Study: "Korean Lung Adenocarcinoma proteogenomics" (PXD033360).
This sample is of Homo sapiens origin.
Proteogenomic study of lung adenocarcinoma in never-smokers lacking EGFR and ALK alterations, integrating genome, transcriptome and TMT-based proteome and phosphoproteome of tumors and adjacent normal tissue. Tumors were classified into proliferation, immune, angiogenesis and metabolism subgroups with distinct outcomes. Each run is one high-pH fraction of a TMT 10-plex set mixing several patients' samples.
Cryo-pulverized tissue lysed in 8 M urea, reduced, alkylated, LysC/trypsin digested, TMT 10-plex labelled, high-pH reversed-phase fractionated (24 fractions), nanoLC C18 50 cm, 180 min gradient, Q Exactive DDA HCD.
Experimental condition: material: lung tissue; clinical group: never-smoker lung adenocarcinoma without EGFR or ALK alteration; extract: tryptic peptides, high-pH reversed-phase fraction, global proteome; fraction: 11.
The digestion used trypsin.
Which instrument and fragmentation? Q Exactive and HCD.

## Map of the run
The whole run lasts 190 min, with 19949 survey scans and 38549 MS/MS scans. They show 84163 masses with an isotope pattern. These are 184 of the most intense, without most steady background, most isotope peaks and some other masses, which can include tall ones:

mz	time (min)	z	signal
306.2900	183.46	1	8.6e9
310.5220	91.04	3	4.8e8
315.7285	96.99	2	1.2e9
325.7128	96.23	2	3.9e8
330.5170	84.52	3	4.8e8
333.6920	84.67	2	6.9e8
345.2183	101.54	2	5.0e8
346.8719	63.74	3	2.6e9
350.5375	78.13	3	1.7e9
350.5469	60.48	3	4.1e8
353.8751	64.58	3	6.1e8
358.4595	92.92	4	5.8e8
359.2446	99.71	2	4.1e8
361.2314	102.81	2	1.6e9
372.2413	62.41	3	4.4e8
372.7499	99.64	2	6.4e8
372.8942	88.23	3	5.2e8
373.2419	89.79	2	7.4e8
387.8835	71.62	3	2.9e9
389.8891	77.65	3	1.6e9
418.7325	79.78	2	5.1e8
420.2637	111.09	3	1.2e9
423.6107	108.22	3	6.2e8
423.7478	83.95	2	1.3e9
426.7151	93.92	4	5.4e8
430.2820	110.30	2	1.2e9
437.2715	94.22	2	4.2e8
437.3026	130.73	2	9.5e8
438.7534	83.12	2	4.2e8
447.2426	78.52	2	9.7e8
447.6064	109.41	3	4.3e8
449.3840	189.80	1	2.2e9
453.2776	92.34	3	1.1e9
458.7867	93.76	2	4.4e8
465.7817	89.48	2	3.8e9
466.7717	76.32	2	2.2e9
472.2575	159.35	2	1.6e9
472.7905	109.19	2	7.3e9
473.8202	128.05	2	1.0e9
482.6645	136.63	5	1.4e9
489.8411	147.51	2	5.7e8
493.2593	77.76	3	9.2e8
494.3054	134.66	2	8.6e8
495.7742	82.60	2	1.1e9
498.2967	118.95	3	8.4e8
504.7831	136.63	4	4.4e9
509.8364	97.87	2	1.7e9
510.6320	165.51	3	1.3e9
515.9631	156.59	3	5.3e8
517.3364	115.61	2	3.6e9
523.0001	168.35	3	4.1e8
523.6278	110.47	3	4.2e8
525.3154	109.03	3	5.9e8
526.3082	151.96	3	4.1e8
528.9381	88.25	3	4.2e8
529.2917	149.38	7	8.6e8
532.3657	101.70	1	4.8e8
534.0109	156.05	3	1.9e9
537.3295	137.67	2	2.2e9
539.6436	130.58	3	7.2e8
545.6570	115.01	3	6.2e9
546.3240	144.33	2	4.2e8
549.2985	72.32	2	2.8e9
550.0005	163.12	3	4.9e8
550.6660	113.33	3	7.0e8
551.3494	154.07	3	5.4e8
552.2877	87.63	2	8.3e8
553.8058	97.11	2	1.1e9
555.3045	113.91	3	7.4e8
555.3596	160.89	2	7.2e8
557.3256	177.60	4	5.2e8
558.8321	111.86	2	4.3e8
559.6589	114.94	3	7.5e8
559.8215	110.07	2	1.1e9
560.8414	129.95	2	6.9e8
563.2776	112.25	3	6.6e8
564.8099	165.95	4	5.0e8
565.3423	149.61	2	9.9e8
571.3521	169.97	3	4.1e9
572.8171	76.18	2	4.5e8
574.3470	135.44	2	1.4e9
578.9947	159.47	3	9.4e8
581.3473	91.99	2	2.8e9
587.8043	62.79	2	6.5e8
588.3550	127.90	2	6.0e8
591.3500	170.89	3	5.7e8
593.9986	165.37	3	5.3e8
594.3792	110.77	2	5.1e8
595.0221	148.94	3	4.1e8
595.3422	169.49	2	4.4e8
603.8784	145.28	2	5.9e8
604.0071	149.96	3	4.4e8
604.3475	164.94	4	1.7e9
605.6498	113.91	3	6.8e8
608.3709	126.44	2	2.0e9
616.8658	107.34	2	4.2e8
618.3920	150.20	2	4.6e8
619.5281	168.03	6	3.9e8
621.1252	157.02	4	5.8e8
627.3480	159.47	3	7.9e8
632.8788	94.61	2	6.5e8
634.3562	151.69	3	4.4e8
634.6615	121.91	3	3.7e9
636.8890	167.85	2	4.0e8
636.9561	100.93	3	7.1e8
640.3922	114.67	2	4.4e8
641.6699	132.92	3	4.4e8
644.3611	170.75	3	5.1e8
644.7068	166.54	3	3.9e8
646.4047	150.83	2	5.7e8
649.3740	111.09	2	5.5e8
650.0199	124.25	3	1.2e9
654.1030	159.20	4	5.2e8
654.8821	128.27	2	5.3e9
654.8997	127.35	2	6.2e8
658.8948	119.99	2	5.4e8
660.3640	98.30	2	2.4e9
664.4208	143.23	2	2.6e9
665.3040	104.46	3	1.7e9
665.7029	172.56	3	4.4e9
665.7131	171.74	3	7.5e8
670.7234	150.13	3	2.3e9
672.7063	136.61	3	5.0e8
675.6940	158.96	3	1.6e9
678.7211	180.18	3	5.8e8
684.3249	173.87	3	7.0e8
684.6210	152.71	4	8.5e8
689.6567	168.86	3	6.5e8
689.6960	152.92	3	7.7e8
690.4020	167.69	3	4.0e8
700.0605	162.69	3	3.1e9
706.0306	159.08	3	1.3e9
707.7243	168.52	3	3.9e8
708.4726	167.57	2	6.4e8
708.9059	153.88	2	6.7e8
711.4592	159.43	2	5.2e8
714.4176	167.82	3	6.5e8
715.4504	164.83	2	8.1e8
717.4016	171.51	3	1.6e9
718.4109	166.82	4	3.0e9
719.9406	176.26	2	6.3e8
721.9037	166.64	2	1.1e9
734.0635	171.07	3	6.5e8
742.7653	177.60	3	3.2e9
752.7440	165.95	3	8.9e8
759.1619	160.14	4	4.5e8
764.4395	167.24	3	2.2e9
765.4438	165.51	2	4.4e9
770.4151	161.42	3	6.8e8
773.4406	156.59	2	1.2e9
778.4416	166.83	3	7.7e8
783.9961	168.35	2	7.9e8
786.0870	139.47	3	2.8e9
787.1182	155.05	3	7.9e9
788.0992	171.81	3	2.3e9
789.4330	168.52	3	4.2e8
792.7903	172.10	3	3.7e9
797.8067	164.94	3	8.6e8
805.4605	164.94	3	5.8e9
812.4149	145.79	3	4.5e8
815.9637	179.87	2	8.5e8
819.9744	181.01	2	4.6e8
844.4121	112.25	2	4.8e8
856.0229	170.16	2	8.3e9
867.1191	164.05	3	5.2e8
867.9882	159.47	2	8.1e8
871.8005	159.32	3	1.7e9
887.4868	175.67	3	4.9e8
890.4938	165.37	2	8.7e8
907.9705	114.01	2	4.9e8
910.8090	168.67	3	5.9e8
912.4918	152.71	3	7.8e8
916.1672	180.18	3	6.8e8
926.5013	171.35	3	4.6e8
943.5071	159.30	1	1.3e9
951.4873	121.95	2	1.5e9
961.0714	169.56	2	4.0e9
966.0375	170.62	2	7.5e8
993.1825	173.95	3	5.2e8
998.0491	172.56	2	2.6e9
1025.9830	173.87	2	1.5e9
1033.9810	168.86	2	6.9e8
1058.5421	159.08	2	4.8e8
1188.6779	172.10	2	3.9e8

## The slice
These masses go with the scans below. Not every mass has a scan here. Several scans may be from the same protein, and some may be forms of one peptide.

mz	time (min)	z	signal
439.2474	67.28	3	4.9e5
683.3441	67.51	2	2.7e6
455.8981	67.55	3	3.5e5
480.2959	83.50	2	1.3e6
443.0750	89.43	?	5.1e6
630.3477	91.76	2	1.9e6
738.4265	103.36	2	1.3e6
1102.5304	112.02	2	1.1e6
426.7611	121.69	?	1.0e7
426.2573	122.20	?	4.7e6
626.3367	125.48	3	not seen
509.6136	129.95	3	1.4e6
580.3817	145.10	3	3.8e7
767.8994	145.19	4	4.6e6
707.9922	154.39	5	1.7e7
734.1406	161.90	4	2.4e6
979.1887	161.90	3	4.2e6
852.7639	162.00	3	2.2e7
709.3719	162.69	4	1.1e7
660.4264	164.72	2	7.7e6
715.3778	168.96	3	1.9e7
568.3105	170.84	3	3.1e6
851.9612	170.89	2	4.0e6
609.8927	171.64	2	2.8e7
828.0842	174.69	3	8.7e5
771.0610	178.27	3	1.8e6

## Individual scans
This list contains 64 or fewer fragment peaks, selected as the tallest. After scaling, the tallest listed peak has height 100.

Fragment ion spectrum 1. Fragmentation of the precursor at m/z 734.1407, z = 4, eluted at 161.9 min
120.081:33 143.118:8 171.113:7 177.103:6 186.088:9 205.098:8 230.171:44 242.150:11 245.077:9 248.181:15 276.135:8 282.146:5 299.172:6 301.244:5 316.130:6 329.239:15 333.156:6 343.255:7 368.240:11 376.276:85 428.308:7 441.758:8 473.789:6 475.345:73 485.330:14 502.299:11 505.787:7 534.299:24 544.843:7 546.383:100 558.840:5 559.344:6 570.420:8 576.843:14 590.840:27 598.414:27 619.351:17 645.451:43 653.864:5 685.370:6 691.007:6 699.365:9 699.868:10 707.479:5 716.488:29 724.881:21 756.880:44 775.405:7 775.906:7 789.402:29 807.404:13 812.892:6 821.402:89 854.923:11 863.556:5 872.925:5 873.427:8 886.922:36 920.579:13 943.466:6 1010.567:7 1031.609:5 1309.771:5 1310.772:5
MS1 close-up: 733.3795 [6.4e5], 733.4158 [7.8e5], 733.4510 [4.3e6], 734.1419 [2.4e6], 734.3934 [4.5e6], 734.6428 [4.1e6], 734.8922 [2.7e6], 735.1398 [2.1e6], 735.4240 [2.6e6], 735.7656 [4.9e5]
Peak labels: 120.08 = immonium F, 143.12 = int. GI-CO, 171.11 = int. GI, 177.10 = int. GF-CO, 186.09 = int. QG, 205.10 = int. GF, 230.17 = tag ion, 242.15 = int. LQ, 245.08 = int. DE, 276.14 = int. GFA, 299.17 = int. QGL, 301.24 = a1+, 329.24 = b1+, 333.16 = int. QGF, 368.24 = b5++, 376.28 = y1+, 428.31 = b2+, 441.76 = b6++, 475.35 = y2+, 485.33 = b3+, 505.79 = b7++, 534.30 = b8++, 546.38 = y3+, 570.42 = a4+, 590.84 = b9++, 598.41 = b4+, 619.35 = b10++, 645.45 = y4+, 699.37 = b11++, 699.87 = b11++ isotope, 716.49 = y5+, 756.88 = b12++, 812.89 = b13-NH3++, 821.40 = b13++, 863.56 = y6+, 886.92 = b14++, 920.58 = y7+, 943.47 = b15++, 1010.57 = b7+, 1031.61 = y8-NH3+
Candidates, best first:
* [+229.1629]-VVGIHM[+15.9949]QGLGC[+57.0215]DEMLQGFAVAVK[+229.1629]: 0.99

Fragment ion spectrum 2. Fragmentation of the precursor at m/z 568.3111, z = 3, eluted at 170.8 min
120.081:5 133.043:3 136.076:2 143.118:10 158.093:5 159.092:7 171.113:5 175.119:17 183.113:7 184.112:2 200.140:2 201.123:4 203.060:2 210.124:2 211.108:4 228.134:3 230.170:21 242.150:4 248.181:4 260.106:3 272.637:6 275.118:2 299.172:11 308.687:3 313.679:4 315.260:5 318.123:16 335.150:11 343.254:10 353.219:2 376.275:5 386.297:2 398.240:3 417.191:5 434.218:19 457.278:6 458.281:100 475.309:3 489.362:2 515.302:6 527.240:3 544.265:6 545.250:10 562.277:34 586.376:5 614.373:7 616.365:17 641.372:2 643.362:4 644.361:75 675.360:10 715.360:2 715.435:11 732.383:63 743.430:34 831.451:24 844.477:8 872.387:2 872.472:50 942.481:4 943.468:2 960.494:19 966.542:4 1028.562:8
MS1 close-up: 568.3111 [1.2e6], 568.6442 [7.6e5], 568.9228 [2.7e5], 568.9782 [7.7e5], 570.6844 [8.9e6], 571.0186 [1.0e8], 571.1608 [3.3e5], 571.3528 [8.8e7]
Peak labels: 133.04 = immonium C(cam), 143.12 = int. GL-CO, 158.09 = y1-NH3+, 159.09 = immonium W, 171.11 = int. GL, 175.12 = y1+, 200.14 = int. QV-CO, 228.13 = int. QV, 230.17 = tag ion, 242.15 = int. LQ, 260.11 = int. VC[+57.0215], 299.17 = int. GLQ, 315.26 = a1+, 318.12 = y2-NH3+, 335.15 = y2+, 343.25 = b1+, 398.24 = int. VGLQ, 417.19 = y3-NH3+, 434.22 = y3+, 458.28 = b2+, 544.27 = y4-H2O+, 545.25 = y4-NH3+, 562.28 = y4+, 616.37 = a3+, 644.36 = b3+, 675.36 = y5+, 715.36 = y6-NH3+, 715.44 = a4+, 732.38 = y6+, 743.43 = b4+, 831.45 = y7+, 844.48 = a5+, 872.47 = b5+, 942.48 = y8-H2O+, 943.47 = y8-NH3+, 960.49 = y8+, 1028.56 = b7+
Candidates, best first:
* [+229.1629]-LDWVEVGLQVC[+57.0215]R: 0.99

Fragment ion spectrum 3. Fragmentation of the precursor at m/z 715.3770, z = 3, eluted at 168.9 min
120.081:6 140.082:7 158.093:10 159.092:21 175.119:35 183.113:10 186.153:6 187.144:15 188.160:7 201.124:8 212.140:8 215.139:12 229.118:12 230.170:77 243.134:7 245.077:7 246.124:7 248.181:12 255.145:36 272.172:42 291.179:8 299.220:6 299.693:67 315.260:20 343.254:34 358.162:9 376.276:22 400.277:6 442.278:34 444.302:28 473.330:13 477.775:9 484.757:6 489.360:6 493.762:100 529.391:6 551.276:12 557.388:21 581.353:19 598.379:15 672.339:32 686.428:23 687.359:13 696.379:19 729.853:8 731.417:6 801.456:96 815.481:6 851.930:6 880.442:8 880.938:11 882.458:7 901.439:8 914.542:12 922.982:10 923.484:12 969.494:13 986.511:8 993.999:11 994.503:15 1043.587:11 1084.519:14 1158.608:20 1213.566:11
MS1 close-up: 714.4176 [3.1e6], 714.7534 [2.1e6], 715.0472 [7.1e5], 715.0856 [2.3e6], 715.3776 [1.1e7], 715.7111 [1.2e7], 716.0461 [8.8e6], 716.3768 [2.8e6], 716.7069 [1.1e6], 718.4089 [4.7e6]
Peak labels: 158.09 = y1-NH3+, 159.09 = immonium W, 175.12 = y1+, 187.14 = int. TL-CO, 201.12 = int. DL-CO, 215.14 = int. TL, 229.12 = int. DL, 230.17 = tag ion, 243.13 = int. LE, 245.08 = int. ED, 255.15 = y2-NH3+, 272.17 = y2+, 291.18 = y5-NH3++, 299.69 = y5++, 315.26 = a1+, 343.25 = b1+, 358.16 = int. LED, 442.28 = y4+, 444.30 = b2+, 484.76 = y8-H2O++, 493.76 = y8++, 529.39 = a3+, 551.28 = y9++, 557.39 = b3+, 581.35 = y5-NH3+, 598.38 = y5+, 672.34 = y11++, 686.43 = b4+, 696.38 = y6-NH3+, 729.85 = y12++, 801.46 = b5+, 851.93 = b12++, 880.44 = b13++, 880.94 = b13++ isotope, 882.46 = y7-NH3+, 901.44 = y15++, 914.54 = b6+, 969.49 = y8-NH3+, 986.51 = y8+, 1043.59 = b7+, 1084.52 = y9-NH3+, 1158.61 = b8+, 1213.57 = y10-NH3+
Candidates, best first:
* [+229.1629]-LTLEDLEDSWDRGIPR: 0.99

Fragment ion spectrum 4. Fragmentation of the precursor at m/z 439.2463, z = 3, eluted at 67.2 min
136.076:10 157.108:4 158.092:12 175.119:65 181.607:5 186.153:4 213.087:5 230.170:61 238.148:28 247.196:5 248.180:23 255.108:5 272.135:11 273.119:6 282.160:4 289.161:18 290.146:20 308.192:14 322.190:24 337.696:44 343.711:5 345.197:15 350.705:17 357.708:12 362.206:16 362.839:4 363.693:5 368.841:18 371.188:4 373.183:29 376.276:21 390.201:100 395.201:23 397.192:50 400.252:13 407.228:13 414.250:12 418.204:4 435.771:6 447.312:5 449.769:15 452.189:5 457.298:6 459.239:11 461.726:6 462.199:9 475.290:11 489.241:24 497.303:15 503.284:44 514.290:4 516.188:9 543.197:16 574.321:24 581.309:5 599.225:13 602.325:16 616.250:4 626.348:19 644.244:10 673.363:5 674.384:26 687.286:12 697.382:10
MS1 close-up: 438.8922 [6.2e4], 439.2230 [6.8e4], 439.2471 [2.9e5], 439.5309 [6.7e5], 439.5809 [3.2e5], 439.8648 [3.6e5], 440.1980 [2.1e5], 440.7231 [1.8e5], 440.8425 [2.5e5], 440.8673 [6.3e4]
Peak labels: 157.11 = y1-H2O+, 158.09 = y1-NH3+, 175.12 = y1+, 230.17 = tag ion, 272.14 = y2-H2O+, 273.12 = y2-NH3+, 290.15 = y2+, 322.19 = b3++, 357.71 = b4++, 414.25 = b5++, 418.20 = y3+, 449.77 = b6++, 489.24 = y4+, 497.30 = b2-NH3+, 602.33 = y5+, 626.35 = b3-NH3+, 673.36 = y6+, 697.38 = b4-NH3+
Candidates, best first:
* [+229.1629]-RQEAIAQN[+0.9840]R: 0.50
* [+229.1629]-RQEAIAQ[+0.9840]NR: 0.45
These differ only in where the modification sits.

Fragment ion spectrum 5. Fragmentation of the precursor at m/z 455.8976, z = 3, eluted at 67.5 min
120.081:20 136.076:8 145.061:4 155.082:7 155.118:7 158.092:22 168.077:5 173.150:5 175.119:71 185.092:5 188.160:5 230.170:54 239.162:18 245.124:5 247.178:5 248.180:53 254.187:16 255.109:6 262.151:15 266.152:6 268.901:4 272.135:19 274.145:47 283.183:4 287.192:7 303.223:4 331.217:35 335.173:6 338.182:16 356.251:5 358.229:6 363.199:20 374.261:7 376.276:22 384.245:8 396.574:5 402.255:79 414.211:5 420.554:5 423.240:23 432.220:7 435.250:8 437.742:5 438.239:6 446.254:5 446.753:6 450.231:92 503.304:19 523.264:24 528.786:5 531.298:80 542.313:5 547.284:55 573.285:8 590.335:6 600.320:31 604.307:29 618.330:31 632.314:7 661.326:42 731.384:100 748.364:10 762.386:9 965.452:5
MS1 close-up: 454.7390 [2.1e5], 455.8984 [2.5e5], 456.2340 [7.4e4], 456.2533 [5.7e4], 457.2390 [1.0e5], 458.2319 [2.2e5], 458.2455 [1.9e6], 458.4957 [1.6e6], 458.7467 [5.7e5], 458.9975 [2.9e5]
Peak labels: 145.06 = int. SG, 155.08 = int. GP, 158.09 = y1-NH3+, 175.12 = y1+, 185.09 = int. PS, 230.17 = tag ion, 245.12 = y2-NH3+, 262.15 = y2+, 274.15 = y5++, 303.22 = a1+, 331.22 = b1+, 363.20 = y3+, 374.26 = a2+, 384.25 = b2-H2O+, 402.26 = b2+, 432.22 = y4-H2O+, 450.23 = y4+, 503.30 = a3+, 531.30 = b3+, 547.28 = y5+, 590.34 = a4+, 600.32 = b4-H2O+, 604.31 = y6+, 618.33 = b4+, 661.33 = y7+, 748.36 = y8+, 762.39 = b6+
Candidates, best first:
* [+229.1629]-TAESSGGPSTSR: 0.99

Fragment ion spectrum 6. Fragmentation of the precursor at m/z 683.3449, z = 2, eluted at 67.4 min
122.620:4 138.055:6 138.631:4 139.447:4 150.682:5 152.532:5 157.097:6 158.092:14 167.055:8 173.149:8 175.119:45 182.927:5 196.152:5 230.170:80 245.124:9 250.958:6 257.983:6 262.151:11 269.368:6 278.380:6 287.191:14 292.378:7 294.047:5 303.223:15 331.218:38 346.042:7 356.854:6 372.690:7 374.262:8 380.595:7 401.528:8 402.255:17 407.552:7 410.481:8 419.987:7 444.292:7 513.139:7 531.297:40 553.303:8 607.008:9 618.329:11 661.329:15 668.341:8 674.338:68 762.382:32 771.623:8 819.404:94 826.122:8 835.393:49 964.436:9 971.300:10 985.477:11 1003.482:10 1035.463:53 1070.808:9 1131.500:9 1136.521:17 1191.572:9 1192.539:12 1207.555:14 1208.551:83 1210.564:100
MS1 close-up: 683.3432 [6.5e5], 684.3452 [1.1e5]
The same neutral mass as scan 5, at another charge and at about the same time. The peaks in common include that scan's b1+, b2+, b3+, b4+, b6+, y1+, y2+ and y7+.
Peak labels: 158.09 = y1-NH3+, 175.12 = y1+, 230.17 = tag ion, 245.12 = y2-NH3+, 262.15 = y2+, 303.22 = a1+, 331.22 = b1+, 374.26 = a2+, 402.26 = b2+, 531.30 = b3+, 618.33 = b4+, 661.33 = y7+, 674.34 = precursor-H2O++, 762.38 = b6+, 819.40 = b7+, 835.39 = y9+, 964.44 = y10+, 985.48 = b9-H2O+, 1003.48 = b9+, 1035.46 = y11+, 1191.57 = b11+
Candidates, best first:
* [+229.1629]-TAESSGGPSTSR: 0.99

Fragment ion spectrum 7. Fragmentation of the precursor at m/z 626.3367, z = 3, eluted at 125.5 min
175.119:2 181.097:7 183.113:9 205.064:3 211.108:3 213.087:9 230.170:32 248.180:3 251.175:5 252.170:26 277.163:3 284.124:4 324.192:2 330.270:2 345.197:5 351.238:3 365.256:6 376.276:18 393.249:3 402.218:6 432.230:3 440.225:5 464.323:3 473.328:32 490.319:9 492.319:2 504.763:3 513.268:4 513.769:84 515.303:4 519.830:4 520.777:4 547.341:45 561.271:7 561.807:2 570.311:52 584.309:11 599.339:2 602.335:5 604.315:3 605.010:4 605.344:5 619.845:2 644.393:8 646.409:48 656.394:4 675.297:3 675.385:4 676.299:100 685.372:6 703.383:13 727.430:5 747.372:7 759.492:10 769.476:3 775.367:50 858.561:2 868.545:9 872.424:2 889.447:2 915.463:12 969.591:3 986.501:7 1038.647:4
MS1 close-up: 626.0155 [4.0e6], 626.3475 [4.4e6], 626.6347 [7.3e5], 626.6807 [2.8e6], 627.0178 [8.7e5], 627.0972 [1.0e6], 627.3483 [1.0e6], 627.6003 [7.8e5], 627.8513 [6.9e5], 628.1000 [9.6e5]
Peak labels: 230.17 = tag ion, 345.20 = b1+, 376.28 = y1+, 432.23 = b2+, 490.32 = y2+, 547.34 = y3+, 561.27 = b3+, 605.01 = precursor-CH4SO+++, 605.34 = precursor-CH4SO+++ isotope, 646.41 = y4+, 676.30 = b4+, 747.37 = a5+, 759.49 = y5+, 775.37 = b5+, 858.56 = y6+, 872.42 = b6+, 1038.65 = y8-CH4SO+
Candidates, best first:
* [+229.1629]-DSEDVPM[+15.9949]VLVGNK[+229.1629]: 0.90

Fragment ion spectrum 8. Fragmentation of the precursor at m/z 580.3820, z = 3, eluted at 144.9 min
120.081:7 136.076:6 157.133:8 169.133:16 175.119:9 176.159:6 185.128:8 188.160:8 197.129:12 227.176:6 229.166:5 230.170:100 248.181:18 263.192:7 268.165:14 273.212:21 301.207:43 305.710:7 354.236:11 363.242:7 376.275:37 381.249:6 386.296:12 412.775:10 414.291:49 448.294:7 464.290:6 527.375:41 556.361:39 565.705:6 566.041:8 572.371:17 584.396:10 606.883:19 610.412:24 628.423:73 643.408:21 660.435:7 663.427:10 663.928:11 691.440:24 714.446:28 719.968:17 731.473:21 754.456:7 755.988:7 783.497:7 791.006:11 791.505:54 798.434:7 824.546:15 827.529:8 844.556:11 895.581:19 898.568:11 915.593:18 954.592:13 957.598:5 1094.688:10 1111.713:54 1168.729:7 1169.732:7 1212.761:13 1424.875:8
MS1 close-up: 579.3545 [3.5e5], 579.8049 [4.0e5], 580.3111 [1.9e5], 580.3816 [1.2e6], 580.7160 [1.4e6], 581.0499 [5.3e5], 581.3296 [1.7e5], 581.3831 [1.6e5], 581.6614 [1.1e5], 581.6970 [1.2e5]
Peak labels: 157.13 = int. AI-CO, 169.13 = int. PV-CO, 185.13 = int. AI, 197.13 = int. PV, 227.18 = int. LL, 230.17 = tag ion, 268.17 = int. PVA, 273.21 = a1+, 301.21 = b1+, 376.28 = y1+, 381.25 = int. PVAI, 386.30 = a2+, 414.29 = b2+, 527.38 = b3+, 556.36 = y9++, 572.37 = y3-NH3+, 606.88 = y10++, 610.41 = b4-H2O+, 628.42 = b4+, 643.41 = y4-NH3+, 660.44 = y4+, 663.43 = y11++, 663.93 = y11++ isotope, 714.45 = y5-NH3+, 719.97 = y12++, 731.47 = y5+, 824.55 = b6+, 827.53 = y6-NH3+, 844.56 = y6+, 895.58 = b7+, 898.57 = y7-NH3+, 915.59 = y7+, 1094.69 = y9-NH3+, 1111.71 = y9+, 1212.76 = y10+
Candidates, best first:
* [+229.1629]-ALLTPVAIAAGRK[+229.1629]: 0.99

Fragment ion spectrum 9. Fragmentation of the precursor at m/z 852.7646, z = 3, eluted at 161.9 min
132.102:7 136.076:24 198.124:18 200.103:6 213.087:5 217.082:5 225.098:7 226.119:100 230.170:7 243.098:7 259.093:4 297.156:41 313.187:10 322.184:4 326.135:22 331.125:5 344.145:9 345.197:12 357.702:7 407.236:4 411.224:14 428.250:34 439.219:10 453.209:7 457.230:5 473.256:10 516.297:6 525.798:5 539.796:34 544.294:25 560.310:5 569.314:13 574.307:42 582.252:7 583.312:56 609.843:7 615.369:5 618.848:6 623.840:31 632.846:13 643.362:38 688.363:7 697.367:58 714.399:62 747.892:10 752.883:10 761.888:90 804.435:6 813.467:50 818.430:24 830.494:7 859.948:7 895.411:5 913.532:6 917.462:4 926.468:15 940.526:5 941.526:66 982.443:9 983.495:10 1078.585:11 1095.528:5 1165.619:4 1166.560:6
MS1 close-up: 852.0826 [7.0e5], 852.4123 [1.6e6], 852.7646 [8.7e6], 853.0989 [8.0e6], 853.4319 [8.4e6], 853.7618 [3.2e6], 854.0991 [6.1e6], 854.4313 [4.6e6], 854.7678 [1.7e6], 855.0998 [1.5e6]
Peak labels: 132.10 = y1+, 136.08 = immonium Y, 198.12 = int. PQ-CO, 200.10 = int. QA, 217.08 = int. TD, 225.10 = int. HS, 226.12 = int. PQ, 230.17 = tag ion, 259.09 = int. EE, 297.16 = int. PQA, 313.19 = y3-H2O+, 331.13 = int. TDN, 345.20 = b1+, 411.22 = y4-NH3+, 428.25 = y4+, 453.21 = int. HSVE, 473.26 = b2+, 516.30 = a3+, 539.80 = b8++, 544.29 = b3+, 574.31 = b9-H2O++, 583.31 = b9++, 615.37 = a4+, 623.84 = b10-H2O++, 632.85 = b10++, 643.36 = b4+, 688.36 = b11-H2O++, 697.37 = b11++, 714.40 = b5+, 752.88 = b12-H2O++, 761.89 = b12++, 813.47 = b6+, 818.43 = b13++, 859.95 = b14-H2O++, 913.53 = a7+, 917.46 = b15-H2O++, 926.47 = b15++, 941.53 = b7+, 983.50 = b16++, 1078.59 = b8+, 1165.62 = b9+
Candidates, best first:
* [+229.1629]-DQAVAVQHSVEEITDNYPQAI: 0.99

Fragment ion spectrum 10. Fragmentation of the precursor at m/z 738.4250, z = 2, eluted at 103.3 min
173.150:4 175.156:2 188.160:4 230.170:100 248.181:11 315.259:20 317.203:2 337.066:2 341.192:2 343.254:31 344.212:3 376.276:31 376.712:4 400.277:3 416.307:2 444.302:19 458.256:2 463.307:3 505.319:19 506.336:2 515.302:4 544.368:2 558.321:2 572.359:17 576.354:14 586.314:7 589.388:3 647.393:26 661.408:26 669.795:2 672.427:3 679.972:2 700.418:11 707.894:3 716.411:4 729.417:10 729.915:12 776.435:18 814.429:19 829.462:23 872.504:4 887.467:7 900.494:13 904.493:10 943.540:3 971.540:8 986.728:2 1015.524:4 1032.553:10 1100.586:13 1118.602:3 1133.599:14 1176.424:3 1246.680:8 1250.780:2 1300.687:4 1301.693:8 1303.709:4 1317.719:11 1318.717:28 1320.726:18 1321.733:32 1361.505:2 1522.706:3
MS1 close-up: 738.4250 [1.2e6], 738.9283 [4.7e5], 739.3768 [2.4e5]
Peak labels: 230.17 = tag ion, 315.26 = a1+, 343.25 = b1+, 376.28 = y1+, 416.31 = a2+, 444.30 = b2+, 505.32 = y2+, 544.37 = a3+, 572.36 = b3+, 576.35 = y3+, 647.39 = y4+, 672.43 = a4+, 700.42 = b4+, 729.42 = precursor-H2O++, 729.92 = precursor-NH3++, 776.44 = y5+, 829.46 = b5+, 872.50 = a6+, 887.47 = y6-NH3+, 900.49 = b6+, 904.49 = y6+, 943.54 = a7+, 971.54 = b7+, 1015.52 = y7-NH3+, 1032.55 = y7+, 1100.59 = b8+, 1133.60 = y8+
Candidates, best first:
* [+229.1629]-LTQQEAAEK[+229.1629]: 0.99

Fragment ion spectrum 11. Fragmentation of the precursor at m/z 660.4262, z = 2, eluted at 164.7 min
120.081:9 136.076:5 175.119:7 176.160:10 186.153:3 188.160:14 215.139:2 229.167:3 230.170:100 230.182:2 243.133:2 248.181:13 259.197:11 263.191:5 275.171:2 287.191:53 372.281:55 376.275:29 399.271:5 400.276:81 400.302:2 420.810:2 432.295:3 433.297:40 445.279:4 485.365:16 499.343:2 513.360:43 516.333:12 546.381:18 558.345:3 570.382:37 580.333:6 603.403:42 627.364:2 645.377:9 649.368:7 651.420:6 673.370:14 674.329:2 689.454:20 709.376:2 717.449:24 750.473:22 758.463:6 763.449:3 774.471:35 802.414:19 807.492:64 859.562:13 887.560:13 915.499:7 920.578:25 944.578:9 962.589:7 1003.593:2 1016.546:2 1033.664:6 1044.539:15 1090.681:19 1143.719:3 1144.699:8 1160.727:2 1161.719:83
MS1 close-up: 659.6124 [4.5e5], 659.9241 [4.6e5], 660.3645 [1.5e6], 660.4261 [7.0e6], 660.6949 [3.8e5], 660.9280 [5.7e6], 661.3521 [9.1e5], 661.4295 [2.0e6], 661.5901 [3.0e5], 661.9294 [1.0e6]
Peak labels: 120.08 = immonium F, 230.17 = tag ion, 259.20 = a1+, 287.19 = b1+, 372.28 = a2+, 376.28 = y1+, 400.28 = b2+, 433.30 = y2+, 485.37 = a3+, 513.36 = b3+, 546.38 = y3+, 570.38 = b4+, 603.40 = y4+, 651.42 = precursor-H2O++, 689.45 = a5+, 717.45 = b5+, 750.47 = y5+, 774.47 = b6+, 807.49 = y6+, 859.56 = a7+, 887.56 = b7+, 920.58 = y7+, 944.58 = b8+, 1033.66 = y8+
Candidates, best first:
* [+229.1629]-GLLGFGLGK[+229.1629]: 0.99

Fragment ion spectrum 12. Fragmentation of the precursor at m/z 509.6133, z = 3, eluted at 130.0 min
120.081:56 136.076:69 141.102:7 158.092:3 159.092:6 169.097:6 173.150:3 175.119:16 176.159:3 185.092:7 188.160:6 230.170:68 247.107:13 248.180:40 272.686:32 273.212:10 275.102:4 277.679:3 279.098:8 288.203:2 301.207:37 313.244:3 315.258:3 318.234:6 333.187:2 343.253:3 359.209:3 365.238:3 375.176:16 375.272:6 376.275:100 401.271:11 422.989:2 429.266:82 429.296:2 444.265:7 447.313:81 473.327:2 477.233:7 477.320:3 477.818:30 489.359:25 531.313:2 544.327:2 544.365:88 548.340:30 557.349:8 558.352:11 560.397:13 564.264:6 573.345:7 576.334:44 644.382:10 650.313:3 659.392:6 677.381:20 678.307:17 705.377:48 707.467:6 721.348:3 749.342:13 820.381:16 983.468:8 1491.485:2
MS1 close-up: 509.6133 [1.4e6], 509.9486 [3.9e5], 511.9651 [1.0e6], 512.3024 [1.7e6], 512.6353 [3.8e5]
Peak labels: 120.08 = immonium F, 136.08 = immonium Y, 141.10 = int. PA-CO, 169.10 = int. PA, 230.17 = tag ion, 272.69 = y3++, 273.21 = a1+, 279.10 = int. YD, 301.21 = b1+, 376.28 = y1+, 401.27 = a2+, 429.27 = b2+, 447.31 = y2+, 544.37 = y3+, 548.34 = a3+, 576.33 = b3+, 659.39 = y4+, 677.38 = a4+, 705.38 = b4+, 983.47 = b6+
Candidates, best first:
* [+229.1629]-AQFEYDPAK[+229.1629]: 0.99

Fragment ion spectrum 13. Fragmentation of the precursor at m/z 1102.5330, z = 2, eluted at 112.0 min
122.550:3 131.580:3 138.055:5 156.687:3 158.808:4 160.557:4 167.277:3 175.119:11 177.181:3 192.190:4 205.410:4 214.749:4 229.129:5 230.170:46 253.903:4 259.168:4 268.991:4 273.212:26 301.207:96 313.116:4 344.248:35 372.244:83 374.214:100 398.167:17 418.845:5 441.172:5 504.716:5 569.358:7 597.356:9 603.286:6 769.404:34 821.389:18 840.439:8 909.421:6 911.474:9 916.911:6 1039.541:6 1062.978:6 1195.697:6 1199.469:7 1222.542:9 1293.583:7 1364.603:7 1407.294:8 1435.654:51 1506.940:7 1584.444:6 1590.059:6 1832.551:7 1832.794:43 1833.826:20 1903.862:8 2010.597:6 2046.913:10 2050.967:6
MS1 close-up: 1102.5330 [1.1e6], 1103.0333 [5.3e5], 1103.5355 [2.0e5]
Peak labels: 175.12 = y1+, 229.13 = y2-NH3+, 230.17 = tag ion, 273.21 = a1+, 301.21 = b1+, 344.25 = a2+, 372.24 = b2+, 374.21 = y4+, 398.17 = int. PGAGD, 569.36 = a5+, 597.36 = b5+, 603.29 = y7+, 769.40 = b7+, 821.39 = y9+, 840.44 = b8+, 911.47 = b9+, 916.91 = y22++, 1039.54 = b11+, 1222.54 = y14+, 1293.58 = y15+, 1435.65 = y17+, 1903.86 = y23+
Candidates, best first:
* [+229.1629]-AAPGAGDAAAGSGAEFAGGDGAAR: 0.99

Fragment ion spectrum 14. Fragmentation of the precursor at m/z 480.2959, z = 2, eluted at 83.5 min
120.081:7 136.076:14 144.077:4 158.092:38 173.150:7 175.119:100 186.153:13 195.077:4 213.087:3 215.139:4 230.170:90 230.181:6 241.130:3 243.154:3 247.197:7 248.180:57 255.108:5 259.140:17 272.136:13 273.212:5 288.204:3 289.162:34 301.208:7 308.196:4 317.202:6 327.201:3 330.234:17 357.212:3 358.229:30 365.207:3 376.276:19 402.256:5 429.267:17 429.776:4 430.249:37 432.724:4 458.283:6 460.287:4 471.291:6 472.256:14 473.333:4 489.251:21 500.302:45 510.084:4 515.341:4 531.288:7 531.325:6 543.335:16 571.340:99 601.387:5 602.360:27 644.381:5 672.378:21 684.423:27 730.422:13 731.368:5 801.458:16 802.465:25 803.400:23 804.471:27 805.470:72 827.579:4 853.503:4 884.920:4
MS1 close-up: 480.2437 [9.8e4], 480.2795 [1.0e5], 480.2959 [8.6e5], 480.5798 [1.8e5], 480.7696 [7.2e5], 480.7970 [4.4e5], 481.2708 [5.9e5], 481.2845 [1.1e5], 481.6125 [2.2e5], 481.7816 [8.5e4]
Peak labels: 158.09 = y1-NH3+, 175.12 = y1+, 230.17 = tag ion, 259.14 = y2-NH3+, 327.20 = int. AAAL, 330.23 = a1+, 357.21 = int. AALT, 358.23 = b1+, 429.27 = b2+, 460.29 = y4+, 471.29 = precursor-H2O++, 500.30 = b3+, 531.33 = y5+, 571.34 = b4+, 602.36 = y6+, 684.42 = b5+
Candidates, best first:
* [+229.1629]-QAAALTR: 0.90

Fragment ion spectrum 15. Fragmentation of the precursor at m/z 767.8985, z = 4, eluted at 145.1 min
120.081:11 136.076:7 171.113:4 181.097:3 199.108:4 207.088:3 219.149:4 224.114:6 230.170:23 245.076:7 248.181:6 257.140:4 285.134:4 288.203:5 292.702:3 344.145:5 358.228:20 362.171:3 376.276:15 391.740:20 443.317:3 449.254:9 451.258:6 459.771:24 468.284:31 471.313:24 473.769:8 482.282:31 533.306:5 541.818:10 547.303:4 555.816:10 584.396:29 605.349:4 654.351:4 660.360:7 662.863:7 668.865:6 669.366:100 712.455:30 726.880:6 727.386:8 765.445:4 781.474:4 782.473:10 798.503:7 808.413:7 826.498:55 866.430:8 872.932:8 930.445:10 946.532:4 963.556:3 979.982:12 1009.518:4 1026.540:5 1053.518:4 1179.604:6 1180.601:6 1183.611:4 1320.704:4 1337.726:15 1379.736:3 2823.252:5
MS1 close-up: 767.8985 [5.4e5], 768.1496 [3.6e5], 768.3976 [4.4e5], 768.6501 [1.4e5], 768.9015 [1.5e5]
Peak labels: 120.08 = immonium F, 136.08 = immonium Y, 171.11 = int. PT-CO, 181.10 = int. PT-H2O, 199.11 = int. PT, 230.17 = tag ion, 245.08 = int. DE, 257.14 = int. HF-CO, 285.13 = int. HF, 344.15 = int. VDE, 358.23 = b1+, 362.17 = int. FVD, 376.28 = y1+, 391.74 = y4++, 443.32 = a2+, 449.25 = y5++, 471.31 = b2+, 473.77 = b6-NH3++, 482.28 = b6++, 547.30 = b7-NH3++, 555.82 = b7++, 584.40 = b3+, 605.35 = b8++, 654.35 = b9-NH3++, 660.36 = y9-H2O++, 662.86 = b9++, 669.37 = y9++, 712.46 = b4+, 726.88 = y10++, 727.39 = b10++, 765.45 = y4-NH3+, 782.47 = y4+, 798.50 = a5+, 808.41 = y11++, 826.50 = b5+, 866.43 = b12++, 872.93 = y12++, 930.45 = y13++, 946.53 = b6-NH3+, 963.56 = b6+, 979.98 = y14++, 1009.52 = y6-NH3+, 1026.54 = y6+, 1053.52 = y15++, 1320.70 = y9-NH3+, 1337.73 = y9+
Candidates, best first:
* [+229.1629]-QLIQNHFVDEYDPTIEDSYRK[+229.1629]: 0.99

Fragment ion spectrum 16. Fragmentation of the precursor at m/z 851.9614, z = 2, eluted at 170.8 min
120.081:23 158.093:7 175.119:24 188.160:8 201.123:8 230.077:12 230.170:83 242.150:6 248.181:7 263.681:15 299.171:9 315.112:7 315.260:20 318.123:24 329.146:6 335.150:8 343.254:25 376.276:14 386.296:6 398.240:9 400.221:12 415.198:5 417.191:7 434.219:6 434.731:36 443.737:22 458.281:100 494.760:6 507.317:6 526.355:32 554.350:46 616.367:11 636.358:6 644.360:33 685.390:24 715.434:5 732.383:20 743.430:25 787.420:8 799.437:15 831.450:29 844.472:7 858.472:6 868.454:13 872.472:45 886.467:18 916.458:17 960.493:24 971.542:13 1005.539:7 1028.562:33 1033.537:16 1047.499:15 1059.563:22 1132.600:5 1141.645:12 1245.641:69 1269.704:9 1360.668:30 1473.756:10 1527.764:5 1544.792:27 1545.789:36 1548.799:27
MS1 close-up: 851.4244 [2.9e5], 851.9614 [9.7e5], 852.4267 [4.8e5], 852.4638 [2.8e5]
Same neutral mass as scan 2, at another charge and at about the same time. The peaks in common include scan 2's b5+, b7+, y1+, y2+, y3+, y6+, y7+ and y8+.
Peak labels: 158.09 = y1-NH3+, 175.12 = y1+, 230.17 = tag ion, 242.15 = int. LQ, 299.17 = int. GLQ, 315.26 = a1+, 318.12 = y2-NH3+, 335.15 = y2+, 343.25 = b1+, 398.24 = int. VGLQ, 415.20 = int. WVE, 417.19 = y3-NH3+, 434.22 = y3+, 458.28 = b2+, 616.37 = a3+, 644.36 = b3+, 715.43 = a4+, 732.38 = y6+, 743.43 = b4+, 831.45 = y7+, 844.47 = a5+, 872.47 = b5+, 960.49 = y8+, 971.54 = b6+, 1028.56 = b7+, 1059.56 = y9+, 1141.65 = b8+, 1245.64 = y10+, 1269.70 = b9+, 1360.67 = y11+
Candidates, best first:
* [+229.1629]-LDWVEVGLQVC[+57.0215]R: 0.99

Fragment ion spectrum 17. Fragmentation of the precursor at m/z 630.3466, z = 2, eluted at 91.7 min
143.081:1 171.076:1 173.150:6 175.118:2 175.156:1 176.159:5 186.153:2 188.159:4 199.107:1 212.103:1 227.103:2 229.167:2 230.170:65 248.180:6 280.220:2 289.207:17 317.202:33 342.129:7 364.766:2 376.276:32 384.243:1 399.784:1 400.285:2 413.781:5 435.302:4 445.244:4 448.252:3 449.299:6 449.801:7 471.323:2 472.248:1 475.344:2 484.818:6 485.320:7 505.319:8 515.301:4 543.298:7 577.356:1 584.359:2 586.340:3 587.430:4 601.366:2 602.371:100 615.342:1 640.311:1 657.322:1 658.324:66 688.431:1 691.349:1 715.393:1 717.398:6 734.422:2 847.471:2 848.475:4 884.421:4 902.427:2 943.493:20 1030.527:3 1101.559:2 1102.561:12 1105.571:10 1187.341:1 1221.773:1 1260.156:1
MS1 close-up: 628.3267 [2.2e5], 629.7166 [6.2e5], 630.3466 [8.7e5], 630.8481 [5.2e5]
Peak labels: 199.11 = int. PE-CO, 227.10 = int. PE, 230.17 = tag ion, 289.21 = a1+, 317.20 = b1+, 342.13 = int. PED, 376.28 = y1+, 472.25 = y6++, 505.32 = y2+, 515.30 = a3+, 543.30 = b3+, 584.36 = y3-H2O+, 602.37 = y3+, 640.31 = b4-H2O+, 658.32 = b4+, 717.40 = y4+, 884.42 = b6+, 943.49 = y6+
Candidates, best first:
* [+229.1629]-SPEDPEK[+229.1629]: 0.98

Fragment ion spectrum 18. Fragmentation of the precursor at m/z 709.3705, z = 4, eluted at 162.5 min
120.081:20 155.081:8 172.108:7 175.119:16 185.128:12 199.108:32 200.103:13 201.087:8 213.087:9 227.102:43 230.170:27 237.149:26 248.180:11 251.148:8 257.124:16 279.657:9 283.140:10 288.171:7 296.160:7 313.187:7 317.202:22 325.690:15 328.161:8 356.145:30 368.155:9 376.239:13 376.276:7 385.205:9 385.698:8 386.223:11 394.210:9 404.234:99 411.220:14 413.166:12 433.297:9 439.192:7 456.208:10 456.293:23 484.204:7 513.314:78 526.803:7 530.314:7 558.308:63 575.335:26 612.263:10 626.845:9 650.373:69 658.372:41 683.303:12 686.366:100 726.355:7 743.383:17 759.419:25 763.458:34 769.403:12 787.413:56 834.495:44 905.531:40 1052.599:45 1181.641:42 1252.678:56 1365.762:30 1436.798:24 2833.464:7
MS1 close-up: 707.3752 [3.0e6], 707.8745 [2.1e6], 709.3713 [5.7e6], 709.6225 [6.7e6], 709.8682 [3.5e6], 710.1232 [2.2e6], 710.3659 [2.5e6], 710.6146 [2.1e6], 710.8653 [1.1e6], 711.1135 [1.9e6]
Peak labels: 120.08 = immonium F, 155.08 = int. PG, 172.11 = int. AQ-CO, 175.12 = y1+, 185.13 = int. AL, 199.11 = int. TP, 200.10 = int. AQ, 201.09 = int. AE, 227.10 = int. PE, 230.17 = tag ion, 251.15 = int. LH, 257.12 = int. GAQ, 283.14 = int. PGQ, 313.19 = int. QAL, 317.20 = b1+, 325.69 = y6++, 328.16 = int. GAQA, 356.15 = int. PEE, 376.24 = a2+, 385.21 = int. ALAE, 386.22 = b2-H2O+, 404.23 = b2+, 413.17 = int. PEEG, 456.21 = int. QTPE, 456.29 = y4+, 484.20 = int. PEEGA, 513.31 = y5+, 526.80 = y10++, 530.31 = a4+, 558.31 = b4+, 612.26 = int. PEEGAQ, 626.85 = y12++, 650.37 = y6+, 658.37 = a5+, 686.37 = b5+, 759.42 = a6+, 763.46 = y7+, 769.40 = b6-H2O+, 787.41 = b6+, 834.50 = y8+, 905.53 = y9+, 1052.60 = y10+, 1181.64 = y11+, 1252.68 = y12+, 1365.76 = y13+, 1436.80 = y14+
Candidates, best first:
* [+229.1629]-SSPGQTPEEGAQALAEFAALHGPALR: 0.99

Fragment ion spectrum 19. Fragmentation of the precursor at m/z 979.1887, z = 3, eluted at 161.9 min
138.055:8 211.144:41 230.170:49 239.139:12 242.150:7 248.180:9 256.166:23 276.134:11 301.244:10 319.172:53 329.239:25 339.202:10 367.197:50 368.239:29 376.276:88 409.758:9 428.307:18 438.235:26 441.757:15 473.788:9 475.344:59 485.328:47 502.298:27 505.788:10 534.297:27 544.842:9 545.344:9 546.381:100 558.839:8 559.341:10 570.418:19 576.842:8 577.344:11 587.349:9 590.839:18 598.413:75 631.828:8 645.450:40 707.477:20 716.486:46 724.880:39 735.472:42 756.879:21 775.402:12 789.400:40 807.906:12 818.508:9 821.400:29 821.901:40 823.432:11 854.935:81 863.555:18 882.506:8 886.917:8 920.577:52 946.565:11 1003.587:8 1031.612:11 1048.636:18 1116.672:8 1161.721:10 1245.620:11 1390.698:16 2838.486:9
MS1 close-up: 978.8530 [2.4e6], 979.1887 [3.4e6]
Peak labels: 230.17 = tag ion, 242.15 = int. LQ, 276.13 = int. GFA, 301.24 = a1+, 329.24 = b1+, 368.24 = b5++, 376.28 = y1+, 428.31 = b2+, 441.76 = b6++, 475.34 = y2+, 485.33 = b3+, 505.79 = b7++, 534.30 = b8++, 546.38 = y3+, 570.42 = a4+, 590.84 = b9++, 598.41 = b4+, 645.45 = y4+, 707.48 = a5+, 716.49 = y5+, 735.47 = b5+, 756.88 = b12++, 818.51 = b6-CH4SO+, 821.40 = b13++, 821.90 = b13++ isotope, 863.56 = y6+, 882.51 = b6+, 886.92 = b14++, 920.58 = y7+, 946.57 = b7-CH4SO+, 1003.59 = b8-CH4SO+, 1031.61 = y8-NH3+, 1048.64 = y8+, 1116.67 = b9-CH4SO+, 1161.72 = y9+
Candidates, best first:
* [+229.1629]-VVGIHM[+15.9949]QGLGC[+57.0215]DEMLQGFAVAVK[+229.1629] with an M+2 precursor: 0.99

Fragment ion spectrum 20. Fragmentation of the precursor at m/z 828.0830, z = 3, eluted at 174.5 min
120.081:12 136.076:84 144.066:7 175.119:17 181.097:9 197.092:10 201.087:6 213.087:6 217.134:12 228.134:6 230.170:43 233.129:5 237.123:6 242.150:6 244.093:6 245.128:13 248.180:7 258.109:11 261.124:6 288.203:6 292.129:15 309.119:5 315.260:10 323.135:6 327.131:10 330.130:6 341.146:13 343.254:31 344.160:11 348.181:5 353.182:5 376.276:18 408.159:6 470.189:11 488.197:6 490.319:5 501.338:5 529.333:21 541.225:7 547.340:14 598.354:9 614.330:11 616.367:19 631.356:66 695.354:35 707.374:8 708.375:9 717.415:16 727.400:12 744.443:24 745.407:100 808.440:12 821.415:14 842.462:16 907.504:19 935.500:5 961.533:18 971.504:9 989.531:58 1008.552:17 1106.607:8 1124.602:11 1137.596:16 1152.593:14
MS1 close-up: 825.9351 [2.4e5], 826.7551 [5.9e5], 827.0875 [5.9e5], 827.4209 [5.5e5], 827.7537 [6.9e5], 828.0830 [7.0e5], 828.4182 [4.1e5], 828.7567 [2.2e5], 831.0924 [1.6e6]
Peak labels: 120.08 = immonium F, 136.08 = immonium Y, 175.12 = y1+, 217.13 = int. PF-CO, 230.17 = tag ion, 233.13 = int. PY-CO, 245.13 = int. PF, 258.11 = int. QE, 261.12 = int. PY, 288.20 = y2+, 292.13 = int. YQ, 315.26 = a1+, 343.25 = b1+, 348.18 = y5++, 408.16 = int. PYM[+15.9949], 501.34 = a2+, 529.33 = b2+, 598.35 = b3-H2O+, 616.37 = b3+, 631.36 = y5-CH4SO+, 695.35 = y5+, 717.42 = a4+, 727.40 = b4-H2O+, 744.44 = y6-CH4SO+, 745.41 = b4+, 808.44 = y6+, 842.46 = b5+, 907.50 = y7-CH4SO+, 961.53 = a6+, 971.50 = y7+, 989.53 = b6+, 1008.55 = y8-CH4SO+, 1124.60 = a7+, 1137.60 = y9-CH4SO+, 1152.59 = b7+
Candidates, best first:
* [+229.1629]-IWSEPFYQETYLPYM[+15.9949]IR with an M+1 precursor: 0.90
* [+229.1629]-IWSEPFYQETYLP[+15.9949]YMIR with an M+1 precursor: 0.05
These differ only in where the modification sits.

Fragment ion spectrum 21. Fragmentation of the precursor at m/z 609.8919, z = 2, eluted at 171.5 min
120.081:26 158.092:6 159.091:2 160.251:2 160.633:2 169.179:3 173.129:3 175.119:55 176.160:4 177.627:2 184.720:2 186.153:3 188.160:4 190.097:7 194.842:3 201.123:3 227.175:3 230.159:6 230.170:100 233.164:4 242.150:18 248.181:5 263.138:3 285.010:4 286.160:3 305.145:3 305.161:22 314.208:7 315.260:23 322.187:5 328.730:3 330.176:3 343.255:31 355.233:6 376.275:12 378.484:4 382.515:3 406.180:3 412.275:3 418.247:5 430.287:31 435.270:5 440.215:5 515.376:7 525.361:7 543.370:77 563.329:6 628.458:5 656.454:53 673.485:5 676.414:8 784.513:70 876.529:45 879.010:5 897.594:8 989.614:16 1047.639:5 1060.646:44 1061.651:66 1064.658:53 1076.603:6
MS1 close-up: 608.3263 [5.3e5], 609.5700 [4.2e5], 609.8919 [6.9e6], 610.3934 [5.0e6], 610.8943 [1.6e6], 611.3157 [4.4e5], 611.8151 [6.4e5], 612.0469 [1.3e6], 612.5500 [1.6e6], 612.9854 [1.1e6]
Peak labels: 120.08 = immonium F, 158.09 = y1-NH3+, 173.13 = int. SL-CO, 175.12 = y1+, 201.12 = int. SL, 227.18 = int. LI, 230.17 = tag ion, 242.15 = int. IQ, 305.16 = y2-NH3+, 314.21 = int. SLI, 315.26 = a1+, 322.19 = y2+, 343.26 = b1+, 355.23 = int. LIQ, 412.28 = b2-H2O+, 418.25 = y3-NH3+, 430.29 = b2+, 435.27 = y3+, 515.38 = a3+, 525.36 = b3-H2O+, 543.37 = b3+, 563.33 = y4+, 628.46 = a4+, 656.45 = b4+, 676.41 = y5+, 784.51 = b5+, 876.53 = y7+, 897.59 = b6+
Candidates, best first:
* [+229.1629]-ISLIQIFR: 0.99

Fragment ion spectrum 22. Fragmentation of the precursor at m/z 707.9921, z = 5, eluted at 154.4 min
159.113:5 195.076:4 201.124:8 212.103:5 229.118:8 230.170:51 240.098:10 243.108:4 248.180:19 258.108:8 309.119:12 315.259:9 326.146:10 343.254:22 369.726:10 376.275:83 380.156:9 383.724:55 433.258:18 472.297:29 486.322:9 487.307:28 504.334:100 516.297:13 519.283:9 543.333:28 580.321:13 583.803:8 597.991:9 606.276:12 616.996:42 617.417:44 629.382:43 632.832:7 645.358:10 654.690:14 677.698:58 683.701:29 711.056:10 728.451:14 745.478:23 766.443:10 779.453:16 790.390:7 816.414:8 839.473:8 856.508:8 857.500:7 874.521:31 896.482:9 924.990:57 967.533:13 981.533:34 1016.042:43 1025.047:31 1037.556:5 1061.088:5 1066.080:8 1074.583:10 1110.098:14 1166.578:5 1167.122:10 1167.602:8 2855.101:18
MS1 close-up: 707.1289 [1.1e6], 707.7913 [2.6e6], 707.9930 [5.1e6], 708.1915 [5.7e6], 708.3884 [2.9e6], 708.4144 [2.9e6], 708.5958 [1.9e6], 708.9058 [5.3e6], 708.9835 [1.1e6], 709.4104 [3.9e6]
Peak labels: 201.12 = int. IS, 229.12 = int. VE, 230.17 = tag ion, 240.10 = int. EQ-H2O, 243.11 = int. NQ, 258.11 = int. EQ, 376.28 = y1+, 383.72 = b5++, 433.26 = b6++, 486.32 = y2-H2O+, 487.31 = y2-NH3+, 504.33 = y2+, 516.30 = b3+, 519.28 = b8++, 583.80 = b9++, 597.99 = b14+++, 617.00 = b15+++, 617.42 = y3+, 629.38 = b4+, 654.69 = b16+++, 683.70 = b17+++, 728.45 = y4-NH3+, 745.48 = y4+, 766.44 = b5+, 856.51 = y5-H2O+, 857.50 = y5-NH3+, 874.52 = y5+, 896.48 = b14++, 924.99 = b15++, 981.53 = b16++, 1016.04 = b17-H2O++, 1025.05 = b17++, 1037.56 = b8+, 1074.58 = b18++, 1110.10 = b19++, 1167.12 = b20++
Candidates, best first:
* [+229.1629]-QGTLHVGDEIREINGISVANQTVEQLQK[+229.1629] with an M+1 precursor: 0.98

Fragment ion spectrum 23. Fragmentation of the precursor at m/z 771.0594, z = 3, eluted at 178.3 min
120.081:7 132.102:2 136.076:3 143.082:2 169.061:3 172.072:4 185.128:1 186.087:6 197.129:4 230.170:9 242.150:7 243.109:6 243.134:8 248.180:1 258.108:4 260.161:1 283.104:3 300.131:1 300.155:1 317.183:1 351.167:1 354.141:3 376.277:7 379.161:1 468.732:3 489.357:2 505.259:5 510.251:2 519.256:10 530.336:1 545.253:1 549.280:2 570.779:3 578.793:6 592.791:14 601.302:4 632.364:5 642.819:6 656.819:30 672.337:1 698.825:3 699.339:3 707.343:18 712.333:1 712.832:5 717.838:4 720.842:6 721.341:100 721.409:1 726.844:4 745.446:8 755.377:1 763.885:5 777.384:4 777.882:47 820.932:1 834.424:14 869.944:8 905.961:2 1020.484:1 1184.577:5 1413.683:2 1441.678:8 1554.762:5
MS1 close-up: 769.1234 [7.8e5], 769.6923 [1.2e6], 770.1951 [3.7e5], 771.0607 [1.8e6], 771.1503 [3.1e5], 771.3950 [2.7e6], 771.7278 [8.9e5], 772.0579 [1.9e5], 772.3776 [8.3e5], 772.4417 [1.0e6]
Peak labels: 120.08 = immonium F, 132.10 = y1+, 143.08 = int. AA, 172.07 = int. NG, 185.13 = int. IA, 186.09 = int. AN, 230.17 = tag ion, 242.15 = y2-H2O+, 243.11 = int. ANG, 243.13 = y2-NH3+, 258.11 = int. QE, 260.16 = y2+, 300.13 = int. NGQ, 300.16 = y3-NH3+, 317.18 = y3+, 468.73 = b5++, 510.25 = b6-H2O++, 519.26 = b6++, 592.79 = b7++, 656.82 = b8++, 712.33 = b9-H2O++, 712.83 = b9-NH3++, 721.34 = b9++, 777.88 = b10++, 834.42 = b11++, 869.94 = b12++, 1020.48 = b6-NH3+, 1184.58 = b7+, 1413.68 = a9+, 1441.68 = b9+, 1554.76 = b10+
Candidates, best first:
* [+229.1629]-RC[+57.0215]FENTFQELIAAANGQL: 0.99

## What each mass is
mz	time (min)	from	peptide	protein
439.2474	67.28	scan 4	[+229.1629]-RQEAIAQN[+0.9840]R (site uncertain)	PRPF8
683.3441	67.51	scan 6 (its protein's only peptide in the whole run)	[+229.1629]-TAESSGGPSTSR	ERCC3 (rests on one peptide)
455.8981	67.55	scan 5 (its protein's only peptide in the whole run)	[+229.1629]-TAESSGGPSTSR	ERCC3 (rests on one peptide)
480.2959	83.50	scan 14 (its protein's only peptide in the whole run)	[+229.1629]-QAAALTR	CX3CL1 (rests on one peptide)
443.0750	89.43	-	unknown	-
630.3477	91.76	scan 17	[+229.1629]-SPEDPEK[+229.1629]	PRKDC (or a close relative)
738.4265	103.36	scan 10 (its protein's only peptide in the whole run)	[+229.1629]-LTQQEAAEK[+229.1629]	POLG (rests on one peptide)
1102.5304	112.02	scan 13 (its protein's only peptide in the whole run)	[+229.1629]-AAPGAGDAAAGSGAEFAGGDGAAR	SLC27A3 (rests on one peptide)
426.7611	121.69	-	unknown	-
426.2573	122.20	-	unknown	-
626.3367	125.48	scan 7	[+229.1629]-DSEDVPM[+15.9949]VLVGNK[+229.1629]	KRAS
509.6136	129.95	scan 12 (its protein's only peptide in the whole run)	[+229.1629]-AQFEYDPAK[+229.1629]	CASK (rests on one peptide)
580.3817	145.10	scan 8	[+229.1629]-ALLTPVAIAAGRK[+229.1629]	GSR
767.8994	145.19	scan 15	[+229.1629]-QLIQNHFVDEYDPTIEDSYRK[+229.1629]	KRAS (or a close relative)
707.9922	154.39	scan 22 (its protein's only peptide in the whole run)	[+229.1629]-QGTLHVGDEIREINGISVANQTVEQLQK[+229.1629] with an M+1 precursor	CASK (rests on one peptide)
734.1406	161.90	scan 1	[+229.1629]-VVGIHM[+15.9949]QGLGC[+57.0215]DEMLQGFAVAVK[+229.1629]	GSR
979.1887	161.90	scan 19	[+229.1629]-VVGIHM[+15.9949]QGLGC[+57.0215]DEMLQGFAVAVK[+229.1629] with an M+2 precursor	GSR
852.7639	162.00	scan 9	[+229.1629]-DQAVAVQHSVEEITDNYPQAI	PRKDC
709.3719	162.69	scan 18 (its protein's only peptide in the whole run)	[+229.1629]-SSPGQTPEEGAQALAEFAALHGPALR	TTLL12 (rests on one peptide)
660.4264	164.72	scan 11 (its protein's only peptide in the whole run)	[+229.1629]-GLLGFGLGK[+229.1629]	OCIAD2 (rests on one peptide)
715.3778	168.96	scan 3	[+229.1629]-LTLEDLEDSWDRGIPR	PRPF8
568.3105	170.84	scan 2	[+229.1629]-LDWVEVGLQVC[+57.0215]R	PRPF8
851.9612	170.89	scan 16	[+229.1629]-LDWVEVGLQVC[+57.0215]R	PRPF8
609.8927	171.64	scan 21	[+229.1629]-ISLIQIFR	PRPF8
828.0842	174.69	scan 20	[+229.1629]-IWSEPFYQETYLPYM[+15.9949]IR with an M+1 precursor (site uncertain)	PRKDC
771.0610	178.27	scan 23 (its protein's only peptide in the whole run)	[+229.1629]-RC[+57.0215]FENTFQELIAAANGQL	PAN3 (rests on one peptide)

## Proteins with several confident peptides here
- Scans 1, 8 and 19: 2 peptides of Glutathione reductase, mitochondrial (GSR, P00390). These scans cover residues 380-392 and 474-496 of its 522 residues.
- Scans 2, 3, 4, 16 and 21: 4 peptides of Pre-mRNA-processing-splicing factor 8 (PRPF8, Q6P2Q9). These scans cover residues 487-498, 1393-1401, 1403-1418 and 1571-1578 of its 2335 residues.
- Scans 7 and 15: 2 peptides of GTPase KRas (KRAS, P01116). These scans cover residues 22-42 and 105-117 of its 189 residues. 1 of the peptides could also come from a close relative.
- Scans 9, 17 and 20: 3 peptides of DNA-dependent protein kinase catalytic subunit (PRKDC, P78527). These scans cover residues 694-700, 3030-3046 and 3509-3529 of its 4128 residues. 1 of the peptides could also come from a close relative.
- Scans 12 and 22: 2 peptides of Peripheral plasma membrane protein CASK (CASK, O14936). These scans cover residues 527-554 and 619-627 of its 926 residues.